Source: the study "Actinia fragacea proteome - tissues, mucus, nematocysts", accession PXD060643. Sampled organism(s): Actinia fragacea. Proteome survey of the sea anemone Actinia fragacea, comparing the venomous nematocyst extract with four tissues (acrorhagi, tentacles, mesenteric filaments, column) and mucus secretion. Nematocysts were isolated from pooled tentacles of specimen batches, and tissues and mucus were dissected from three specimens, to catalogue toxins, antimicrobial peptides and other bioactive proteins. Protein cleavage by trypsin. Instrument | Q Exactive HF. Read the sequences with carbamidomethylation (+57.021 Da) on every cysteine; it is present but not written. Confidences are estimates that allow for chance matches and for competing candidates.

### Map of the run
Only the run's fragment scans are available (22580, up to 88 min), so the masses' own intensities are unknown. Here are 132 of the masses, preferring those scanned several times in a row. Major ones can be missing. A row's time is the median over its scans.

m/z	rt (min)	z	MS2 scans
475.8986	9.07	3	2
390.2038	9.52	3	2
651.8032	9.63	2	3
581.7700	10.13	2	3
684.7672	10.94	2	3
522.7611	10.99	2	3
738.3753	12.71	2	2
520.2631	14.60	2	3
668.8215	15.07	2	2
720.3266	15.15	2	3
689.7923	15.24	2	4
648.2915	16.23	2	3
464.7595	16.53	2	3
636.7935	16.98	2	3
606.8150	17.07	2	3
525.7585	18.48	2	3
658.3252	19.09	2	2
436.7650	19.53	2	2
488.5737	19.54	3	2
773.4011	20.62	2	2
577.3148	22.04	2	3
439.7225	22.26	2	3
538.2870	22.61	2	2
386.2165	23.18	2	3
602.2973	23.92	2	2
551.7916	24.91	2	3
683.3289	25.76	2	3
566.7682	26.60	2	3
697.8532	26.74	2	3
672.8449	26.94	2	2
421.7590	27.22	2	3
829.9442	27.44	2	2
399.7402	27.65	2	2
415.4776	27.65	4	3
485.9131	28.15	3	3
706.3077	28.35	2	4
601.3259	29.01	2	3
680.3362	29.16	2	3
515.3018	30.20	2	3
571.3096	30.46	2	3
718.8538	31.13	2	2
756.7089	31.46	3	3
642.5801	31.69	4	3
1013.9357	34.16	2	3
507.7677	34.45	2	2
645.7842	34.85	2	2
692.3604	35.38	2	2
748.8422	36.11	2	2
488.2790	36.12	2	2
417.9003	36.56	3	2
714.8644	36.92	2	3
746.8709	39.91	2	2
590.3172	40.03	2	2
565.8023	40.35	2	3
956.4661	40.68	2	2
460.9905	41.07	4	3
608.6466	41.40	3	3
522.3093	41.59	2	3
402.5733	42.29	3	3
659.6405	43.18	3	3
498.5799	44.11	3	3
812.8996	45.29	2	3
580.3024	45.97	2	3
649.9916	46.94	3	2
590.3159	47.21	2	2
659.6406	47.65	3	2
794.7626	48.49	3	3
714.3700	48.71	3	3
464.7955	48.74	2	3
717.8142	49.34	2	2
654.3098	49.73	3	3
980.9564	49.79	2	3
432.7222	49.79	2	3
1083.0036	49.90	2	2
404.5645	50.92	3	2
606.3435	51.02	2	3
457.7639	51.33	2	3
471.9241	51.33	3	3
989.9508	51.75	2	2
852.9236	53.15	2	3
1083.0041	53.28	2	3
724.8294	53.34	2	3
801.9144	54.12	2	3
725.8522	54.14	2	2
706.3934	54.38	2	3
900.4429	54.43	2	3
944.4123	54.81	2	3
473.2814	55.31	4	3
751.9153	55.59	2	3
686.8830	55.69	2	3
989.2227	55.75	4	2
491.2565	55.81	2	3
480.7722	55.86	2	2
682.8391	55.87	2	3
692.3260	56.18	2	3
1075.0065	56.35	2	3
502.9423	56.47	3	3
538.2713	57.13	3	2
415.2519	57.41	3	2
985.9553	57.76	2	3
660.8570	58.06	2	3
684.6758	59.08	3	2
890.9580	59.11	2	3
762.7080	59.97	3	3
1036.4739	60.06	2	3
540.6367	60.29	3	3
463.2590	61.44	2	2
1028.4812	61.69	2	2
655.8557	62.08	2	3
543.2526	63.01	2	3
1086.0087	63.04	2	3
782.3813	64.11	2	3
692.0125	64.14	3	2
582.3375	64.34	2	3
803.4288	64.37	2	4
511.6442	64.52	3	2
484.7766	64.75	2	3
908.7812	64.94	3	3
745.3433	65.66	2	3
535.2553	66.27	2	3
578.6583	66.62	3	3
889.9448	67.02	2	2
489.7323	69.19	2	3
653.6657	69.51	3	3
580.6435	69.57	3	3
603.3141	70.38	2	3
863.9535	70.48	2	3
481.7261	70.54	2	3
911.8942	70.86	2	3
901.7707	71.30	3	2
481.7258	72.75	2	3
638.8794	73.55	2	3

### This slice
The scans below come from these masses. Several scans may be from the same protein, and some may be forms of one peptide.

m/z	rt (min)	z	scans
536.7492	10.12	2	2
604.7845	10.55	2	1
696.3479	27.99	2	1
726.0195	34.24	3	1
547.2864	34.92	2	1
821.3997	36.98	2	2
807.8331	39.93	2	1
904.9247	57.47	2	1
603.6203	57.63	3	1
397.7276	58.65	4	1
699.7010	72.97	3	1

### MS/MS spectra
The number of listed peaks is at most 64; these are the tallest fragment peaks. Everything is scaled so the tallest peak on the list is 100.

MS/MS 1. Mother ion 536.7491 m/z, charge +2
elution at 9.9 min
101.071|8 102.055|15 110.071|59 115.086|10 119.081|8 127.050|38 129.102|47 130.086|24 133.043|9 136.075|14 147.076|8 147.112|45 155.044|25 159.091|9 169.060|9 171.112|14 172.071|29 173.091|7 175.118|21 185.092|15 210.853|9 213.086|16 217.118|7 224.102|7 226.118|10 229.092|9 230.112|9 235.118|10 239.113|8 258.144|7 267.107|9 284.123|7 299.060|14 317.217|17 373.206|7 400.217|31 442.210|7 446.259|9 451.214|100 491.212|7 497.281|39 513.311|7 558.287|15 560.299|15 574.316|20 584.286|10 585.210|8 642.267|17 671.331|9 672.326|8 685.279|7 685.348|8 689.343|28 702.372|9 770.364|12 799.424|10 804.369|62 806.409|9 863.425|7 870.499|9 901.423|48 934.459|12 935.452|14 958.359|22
Putative peptide: GNPDENEGIK, firm
Protein: Metalloendopeptidase (LOC116298933, A0A6P8I607, Actinia tenebrosa)
Labelled peaks:
147.112: y(1)
317.217: y(3)
446.259: y(4)
560.299: y(5)
689.343: y(6)
804.369: y(7)
901.423: y(8)
451.214: y(8)^2
172.071: b(2)
129.102: y(1)-H2O
130.086: y(1)-NH3
671.331: y(6)-H2O
442.210: y(8)-H2O^2
155.044: b(2)-NH3
585.210: int. PDENE
102.055: immonium E

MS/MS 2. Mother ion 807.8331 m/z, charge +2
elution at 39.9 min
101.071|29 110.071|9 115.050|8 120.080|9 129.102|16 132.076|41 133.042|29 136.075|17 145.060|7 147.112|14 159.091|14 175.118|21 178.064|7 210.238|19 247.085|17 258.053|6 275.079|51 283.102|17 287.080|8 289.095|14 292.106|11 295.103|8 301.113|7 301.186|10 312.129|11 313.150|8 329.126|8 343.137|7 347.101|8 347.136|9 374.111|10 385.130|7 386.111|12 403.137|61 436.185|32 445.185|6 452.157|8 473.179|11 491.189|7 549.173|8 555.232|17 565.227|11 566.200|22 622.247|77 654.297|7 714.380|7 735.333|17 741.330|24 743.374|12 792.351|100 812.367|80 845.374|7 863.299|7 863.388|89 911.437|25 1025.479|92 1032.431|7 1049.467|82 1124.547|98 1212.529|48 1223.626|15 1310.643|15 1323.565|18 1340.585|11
Putative peptide: NCQYWAGIGECEK, good
Protein: Metalloendopeptidase (LOC116298933, A0A6P8I607, Actinia tenebrosa)
Labelled peaks:
147.112: y(1)
436.185: y(3)
565.227: y(4)
622.247: y(5)
735.333: y(6)
792.351: y(7)
863.388: y(8)
1049.467: y(9)
1212.529: y(10)
1340.585: y(11)
275.079: b(2)
403.137: b(3)
566.200: b(4)
129.102: y(1)-H2O
845.374: y(8)-H2O
1323.565: y(11)-NH3
258.053: b(2)-NH3
385.130: b(3)-H2O
386.111: b(3)-NH3
549.173: b(4)-NH3
1032.431: b(9)-H2O
247.085: a(2)
289.095: int. CQ
347.101: int. GEC
452.157: int. CQY
101.071: immonium Q
133.042: immonium C(cam)
136.075: immonium Y
159.091: immonium W

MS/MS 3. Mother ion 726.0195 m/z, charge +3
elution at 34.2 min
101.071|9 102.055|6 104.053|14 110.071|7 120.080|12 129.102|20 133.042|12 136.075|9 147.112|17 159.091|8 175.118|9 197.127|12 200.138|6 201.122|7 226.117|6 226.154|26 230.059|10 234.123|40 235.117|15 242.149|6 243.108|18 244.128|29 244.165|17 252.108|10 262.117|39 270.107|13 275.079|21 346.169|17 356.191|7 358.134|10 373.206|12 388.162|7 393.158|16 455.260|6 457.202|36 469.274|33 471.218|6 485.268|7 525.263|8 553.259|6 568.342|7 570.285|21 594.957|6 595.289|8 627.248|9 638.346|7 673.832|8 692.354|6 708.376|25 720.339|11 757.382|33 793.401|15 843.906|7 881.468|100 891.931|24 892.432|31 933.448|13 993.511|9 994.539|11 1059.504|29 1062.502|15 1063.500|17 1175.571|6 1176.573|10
Putative peptide: NFMPGDPTQKPGPGQYSPEK isolated at M+1, fair
Protein: Outer dense fiber protein 3-like (LOC116293679, A0A6P8HKU5, Actinia tenebrosa), if the peptide is right
Labelled peaks:
147.112: y(1)
373.206: y(3)
1059.504: y(10)
757.382: y(14)^2
891.931: y(17)^2
594.957: y(17)^3
262.117: b(2)
393.158: b(3)
129.102: y(1)-H2O
234.123: a(2)
270.107: int. PGD
455.260: int. PTQK
101.071: immonium Q
102.055: immonium E
104.053: immonium M
120.080: immonium F
136.075: immonium Y
595.289: y(17)^3+i
892.432: y(17)^2+i

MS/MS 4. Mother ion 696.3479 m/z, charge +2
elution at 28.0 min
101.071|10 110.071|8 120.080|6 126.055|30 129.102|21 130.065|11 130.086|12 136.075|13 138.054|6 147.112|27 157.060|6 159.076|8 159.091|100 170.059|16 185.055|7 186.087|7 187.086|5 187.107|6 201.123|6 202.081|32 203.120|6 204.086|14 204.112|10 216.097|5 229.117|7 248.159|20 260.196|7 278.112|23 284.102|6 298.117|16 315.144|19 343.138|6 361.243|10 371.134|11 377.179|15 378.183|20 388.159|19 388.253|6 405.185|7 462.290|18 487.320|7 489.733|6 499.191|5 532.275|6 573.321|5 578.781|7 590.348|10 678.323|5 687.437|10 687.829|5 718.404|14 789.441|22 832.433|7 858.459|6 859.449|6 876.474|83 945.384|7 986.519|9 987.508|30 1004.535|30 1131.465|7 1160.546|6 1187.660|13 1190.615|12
Putative peptide: SNWQSAQQTLTK, firm
Protein: Sorting nexin-2 (LOC116297462, A0A6P8IA27, Actinia tenebrosa)
Labelled peaks:
147.112: y(1)
248.159: y(2)
361.243: y(3)
462.290: y(4)
590.348: y(5)
718.404: y(6)
789.441: y(7)
876.474: y(8)
1004.535: y(9)
1190.615: y(10)
202.081: b(2)
388.159: b(3)
129.102: y(1)-H2O
130.086: y(1)-NH3
573.321: y(5)-NH3
858.459: y(8)-H2O
859.449: y(8)-NH3
986.519: y(9)-H2O
987.508: y(9)-NH3
185.055: b(2)-NH3
371.134: b(3)-NH3
499.191: b(4)-NH3
687.829: p-NH3^2
159.076: int. SA
216.097: int. QS
315.144: int. WQ
101.071: immonium Q
159.091: immonium W

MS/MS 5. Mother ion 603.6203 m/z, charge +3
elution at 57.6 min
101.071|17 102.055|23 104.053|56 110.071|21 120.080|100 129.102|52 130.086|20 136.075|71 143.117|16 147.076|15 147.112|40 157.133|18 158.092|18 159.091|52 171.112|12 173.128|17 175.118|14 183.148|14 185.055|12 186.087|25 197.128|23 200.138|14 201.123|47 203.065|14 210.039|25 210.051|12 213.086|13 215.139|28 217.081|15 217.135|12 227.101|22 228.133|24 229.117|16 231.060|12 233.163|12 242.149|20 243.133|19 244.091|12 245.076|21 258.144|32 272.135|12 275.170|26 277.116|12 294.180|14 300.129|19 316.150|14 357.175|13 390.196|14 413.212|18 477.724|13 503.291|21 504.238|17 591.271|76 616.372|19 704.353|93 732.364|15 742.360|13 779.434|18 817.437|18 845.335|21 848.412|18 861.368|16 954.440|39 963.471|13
Putative peptide: NANLFEGDMILSNDQK, firm
Protein: Metalloendopeptidase (LOC116298933, A0A6P8I607, Actinia tenebrosa)
Labelled peaks:
147.112: y(1)
275.170: y(2)
390.196: y(3)
504.238: y(4)
591.271: y(5)
704.353: y(6)
817.437: y(7)
186.087: b(2)
300.129: b(3)
413.212: b(4)
861.368: b(8)
129.102: y(1)-H2O
130.086: y(1)-NH3
258.144: y(2)-NH3
158.092: a(2)
272.135: a(3)
101.071: immonium Q
102.055: immonium E
104.053: immonium M
120.080: immonium F

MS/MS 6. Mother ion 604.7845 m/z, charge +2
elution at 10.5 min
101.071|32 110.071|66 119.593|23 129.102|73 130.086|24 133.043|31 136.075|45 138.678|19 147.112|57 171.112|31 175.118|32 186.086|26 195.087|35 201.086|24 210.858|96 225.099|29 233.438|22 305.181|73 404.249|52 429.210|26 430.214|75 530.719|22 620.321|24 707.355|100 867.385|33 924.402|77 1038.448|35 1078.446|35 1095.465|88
Putative peptide: IGNGCSSEVGTK, firm
Protein: Metalloendopeptidase (LOC116298933, A0A6P8I607, Actinia tenebrosa)
Labelled peaks:
147.112: y(1)
305.181: y(3)
404.249: y(4)
620.321: y(6)
707.355: y(7)
867.385: y(8)
924.402: y(9)
1038.448: y(10)
1095.465: y(11)
171.112: b(2)
129.102: y(1)-H2O
130.086: y(1)-NH3
1078.446: y(11)-NH3
133.043: immonium C(cam)

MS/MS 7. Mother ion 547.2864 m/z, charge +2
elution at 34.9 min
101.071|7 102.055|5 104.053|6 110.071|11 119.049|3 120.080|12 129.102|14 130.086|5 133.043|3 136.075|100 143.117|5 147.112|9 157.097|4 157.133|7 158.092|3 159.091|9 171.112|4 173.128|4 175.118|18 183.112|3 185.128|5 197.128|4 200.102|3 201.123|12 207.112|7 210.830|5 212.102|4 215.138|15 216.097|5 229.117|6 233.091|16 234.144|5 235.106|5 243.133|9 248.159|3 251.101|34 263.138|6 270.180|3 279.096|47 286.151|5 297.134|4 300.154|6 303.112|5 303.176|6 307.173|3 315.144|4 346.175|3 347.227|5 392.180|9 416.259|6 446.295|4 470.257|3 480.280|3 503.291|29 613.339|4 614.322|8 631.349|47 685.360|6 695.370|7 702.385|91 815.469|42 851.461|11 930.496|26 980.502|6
Putative peptide: YDIAQSLQR, firm
Protein: Metalloendopeptidase (LOC116298933, A0A6P8I607, Actinia tenebrosa)
Labelled peaks:
175.118: y(1)
303.176: y(2)
416.259: y(3)
503.291: y(4)
631.349: y(5)
702.385: y(6)
815.469: y(7)
930.496: y(8)
279.096: b(2)
392.180: b(3)
158.092: y(1)-NH3
286.151: y(2)-NH3
613.339: y(5)-H2O
614.322: y(5)-NH3
307.173: y(5)-H2O^2
685.360: y(6)-NH3
251.101: a(2)
157.133: int. IA-CO
173.128: int. SL-CO
183.112: int. SL-H2O
185.128: int. IA
200.102: int. AQ
201.123: int. SL
216.097: int. QS
229.117: int. DI
300.154: int. DIA
101.071: immonium Q
136.075: immonium Y

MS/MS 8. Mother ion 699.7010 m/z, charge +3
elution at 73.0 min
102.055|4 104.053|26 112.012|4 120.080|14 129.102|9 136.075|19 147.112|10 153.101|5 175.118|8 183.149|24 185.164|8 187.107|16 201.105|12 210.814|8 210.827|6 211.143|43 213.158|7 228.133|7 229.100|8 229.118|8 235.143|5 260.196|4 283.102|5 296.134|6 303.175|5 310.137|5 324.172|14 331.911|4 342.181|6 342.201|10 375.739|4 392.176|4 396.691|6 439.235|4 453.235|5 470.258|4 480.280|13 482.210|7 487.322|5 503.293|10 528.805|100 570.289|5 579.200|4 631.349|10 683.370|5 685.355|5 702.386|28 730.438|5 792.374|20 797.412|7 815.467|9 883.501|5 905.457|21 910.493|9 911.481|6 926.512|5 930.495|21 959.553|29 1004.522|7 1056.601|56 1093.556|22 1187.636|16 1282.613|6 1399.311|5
Compared with scan 7, the neutral mass is about 1003.52 Da heavier. The peaks in common include that scan's y(1), y(2), y(4), y(5), y(6), y(7) and y(8). Shifted by that mass: scan 7's b(2) to 1282.613 (b(12) here).
Putative peptide: TGHWPGGVLVYDIAQSLQR, firm
Protein: Metalloendopeptidase (LOC116298933, A0A6P8I607, Actinia tenebrosa)
Labelled peaks:
175.118: y(1)
303.175: y(2)
503.293: y(4)
631.349: y(5)
702.386: y(6)
815.467: y(7)
930.495: y(8)
1093.556: y(9)
296.134: b(3)
482.210: b(4)
792.374: b(8)
396.691: b(8)^2
905.457: b(9)
453.235: b(9)^2
1004.522: b(10)
1282.613: b(12)
685.355: y(6)-NH3
392.176: int. YDI
136.075: immonium Y

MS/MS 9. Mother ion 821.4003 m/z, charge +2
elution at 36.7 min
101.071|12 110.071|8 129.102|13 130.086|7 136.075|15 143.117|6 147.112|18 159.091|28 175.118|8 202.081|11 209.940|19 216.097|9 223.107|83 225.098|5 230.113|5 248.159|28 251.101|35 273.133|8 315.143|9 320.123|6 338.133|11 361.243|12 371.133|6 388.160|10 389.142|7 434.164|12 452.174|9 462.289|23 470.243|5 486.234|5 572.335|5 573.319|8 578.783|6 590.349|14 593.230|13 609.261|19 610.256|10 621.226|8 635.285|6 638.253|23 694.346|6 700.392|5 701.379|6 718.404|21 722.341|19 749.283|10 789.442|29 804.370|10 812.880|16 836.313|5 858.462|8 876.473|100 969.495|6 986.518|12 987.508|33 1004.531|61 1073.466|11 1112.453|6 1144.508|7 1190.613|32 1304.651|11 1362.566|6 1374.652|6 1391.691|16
Relative to scan 4, this peptide measures about 250.10 Da heavier. Shared peaks include scan 4's y(3), y(4), y(5), y(6), y(7), y(8), y(9) and y(10). Shifted by that mass: scan 4's b(2) to 452.174 (b(4) here), b(3) to 638.253 (b(5) here).
Putative peptide: SYSNWQSAQQTLTK, firm
Protein: Sorting nexin-2 (LOC116297462, A0A6P8IA27, Actinia tenebrosa)
Labelled peaks:
147.112: y(1)
248.159: y(2)
361.243: y(3)
462.289: y(4)
590.349: y(5)
718.404: y(6)
789.442: y(7)
876.473: y(8)
1004.531: y(9)
1190.613: y(10)
1304.651: y(11)
1391.691: y(12)
251.101: b(2)
338.133: b(3)
452.174: b(4)
638.253: b(5)
129.102: y(1)-H2O
130.086: y(1)-NH3
572.335: y(5)-H2O
573.319: y(5)-NH3
700.392: y(6)-H2O
701.379: y(6)-NH3
858.462: y(8)-H2O
986.518: y(9)-H2O
987.508: y(9)-NH3
1374.652: y(12)-NH3
320.123: b(3)-H2O
434.164: b(4)-H2O
621.226: b(5)-NH3
749.283: b(6)-NH3
836.313: b(7)-NH3
223.107: a(2)
610.256: a(5)
812.880: p-NH3^2
202.081: int. SN
216.097: int. QS
230.113: int. QT
315.143: int. WQ
388.160: int. SNW
101.071: immonium Q
136.075: immonium Y
159.091: immonium W

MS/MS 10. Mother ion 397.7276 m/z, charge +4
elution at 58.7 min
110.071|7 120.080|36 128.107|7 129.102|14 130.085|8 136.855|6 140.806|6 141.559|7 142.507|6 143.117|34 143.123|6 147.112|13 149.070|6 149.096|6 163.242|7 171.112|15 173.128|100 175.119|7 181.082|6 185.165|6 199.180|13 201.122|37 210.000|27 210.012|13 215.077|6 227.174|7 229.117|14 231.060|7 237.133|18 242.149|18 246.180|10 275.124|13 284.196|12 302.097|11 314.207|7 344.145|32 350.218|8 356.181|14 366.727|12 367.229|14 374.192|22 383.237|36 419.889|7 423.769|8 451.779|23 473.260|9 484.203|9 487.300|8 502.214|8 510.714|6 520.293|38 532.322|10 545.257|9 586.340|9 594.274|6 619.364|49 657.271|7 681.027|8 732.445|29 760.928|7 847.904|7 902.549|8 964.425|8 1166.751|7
Putative peptide: SILDDAAGLIVHHVK, firm
Protein: Paired amphipathic helix protein Sin3b (LOC116286928, A0A6P8GYU3, Actinia tenebrosa)
Labelled peaks:
147.112: y(1)
246.180: y(2)
383.237: y(3)
520.293: y(4)
619.364: y(5)
732.445: y(6)
366.727: y(6)^2
902.549: y(8)
451.779: y(8)^2
487.300: y(9)^2
201.122: b(2)
314.207: b(3)
129.102: y(1)-H2O
130.085: y(1)-NH3
173.128: a(2)
143.117: int. GL-CO
171.112: int. GL
199.180: int. IL-CO
227.174: int. IL
229.117: int. LD
231.060: int. DD
237.133: int. VH
242.149: int. AGL
275.124: int. HH
284.196: int. GLI
302.097: int. DDA
344.145: int. LDD
350.218: int. IVH
374.192: int. VHH
473.260: int. VHHV
110.071: immonium H

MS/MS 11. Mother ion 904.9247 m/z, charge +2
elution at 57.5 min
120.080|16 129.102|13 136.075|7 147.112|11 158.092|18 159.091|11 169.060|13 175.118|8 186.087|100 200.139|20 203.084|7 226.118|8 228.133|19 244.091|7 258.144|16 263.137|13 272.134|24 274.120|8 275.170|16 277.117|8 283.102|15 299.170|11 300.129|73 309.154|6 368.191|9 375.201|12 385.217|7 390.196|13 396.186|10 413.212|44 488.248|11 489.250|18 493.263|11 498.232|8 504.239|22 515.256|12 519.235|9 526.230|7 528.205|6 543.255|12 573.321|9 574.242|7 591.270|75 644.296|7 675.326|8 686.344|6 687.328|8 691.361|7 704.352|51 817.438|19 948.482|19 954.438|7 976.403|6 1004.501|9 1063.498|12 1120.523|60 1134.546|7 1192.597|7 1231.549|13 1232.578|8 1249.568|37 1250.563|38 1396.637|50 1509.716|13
Same neutral mass as scan 5, at another charge and at about the same time. The peaks in common include that scan's b(4), y(1), y(2), y(3), y(4), y(5), y(6) and y(7).
Putative peptide: NANLFEGDMILSNDQK, firm
Protein: Metalloendopeptidase (LOC116298933, A0A6P8I607, Actinia tenebrosa)
Labelled peaks:
147.112: y(1)
275.170: y(2)
390.196: y(3)
504.239: y(4)
591.270: y(5)
704.352: y(6)
817.438: y(7)
948.482: y(8)
1063.498: y(9)
1120.523: y(10)
1249.568: y(11)
1396.637: y(12)
1509.716: y(13)
186.087: b(2)
300.129: b(3)
413.212: b(4)
129.102: y(1)-H2O
258.144: y(2)-NH3
574.242: y(5)-NH3
686.344: y(6)-H2O
687.328: y(6)-NH3
1231.549: y(11)-H2O
169.060: b(2)-NH3
283.102: b(3)-NH3
396.186: b(4)-NH3
543.255: b(5)-NH3
158.092: a(2)
272.134: a(3)
385.217: a(4)
200.139: int. NL-CO
228.133: int. NL
244.091: int. DQ
277.117: int. FE
299.170: int. ANL
375.201: int. NLF
120.080: immonium F
1250.563: y(11)+i

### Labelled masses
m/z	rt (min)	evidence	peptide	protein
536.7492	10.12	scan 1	GNPDENEGIK	Metalloendopeptidase (A0A6P8I607)
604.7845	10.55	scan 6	IGNGCSSEVGTK	Metalloendopeptidase (A0A6P8I607)
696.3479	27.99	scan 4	SNWQSAQQTLTK	Sorting nexin-2 (A0A6P8IA27)
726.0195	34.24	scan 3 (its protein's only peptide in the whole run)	NFMPGDPTQKPGPGQYSPEK isolated at M+1 (uncertain)	Outer dense fiber protein 3-like (A0A6P8HKU5), if the peptide is right (rests on one peptide)
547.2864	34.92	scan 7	YDIAQSLQR	Metalloendopeptidase (A0A6P8I607)
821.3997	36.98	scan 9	SYSNWQSAQQTLTK	Sorting nexin-2 (A0A6P8IA27)
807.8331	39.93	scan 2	NCQYWAGIGECEK	Metalloendopeptidase (A0A6P8I607)
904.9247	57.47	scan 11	NANLFEGDMILSNDQK	Metalloendopeptidase (A0A6P8I607)
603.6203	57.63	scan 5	NANLFEGDMILSNDQK	Metalloendopeptidase (A0A6P8I607)
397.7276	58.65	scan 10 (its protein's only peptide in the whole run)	SILDDAAGLIVHHVK	Paired amphipathic helix protein Sin3b (A0A6P8GYU3) (rests on one peptide)
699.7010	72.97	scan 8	TGHWPGGVLVYDIAQSLQR	Metalloendopeptidase (A0A6P8I607)

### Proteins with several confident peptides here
- Scans 1, 2, 5, 6, 7, 8 and 11: 6 peptides of Metalloendopeptidase (LOC116298933, A0A6P8I607, Actinia tenebrosa). These scans cover residues 17-42, 62-80, 117-128 and 306-318 of its 334 residues.
- Scans 4 and 9: 2 peptides of Sorting nexin-2 (LOC116297462, A0A6P8IA27, Actinia tenebrosa). These scans cover residues 387-400 of its 493 residues.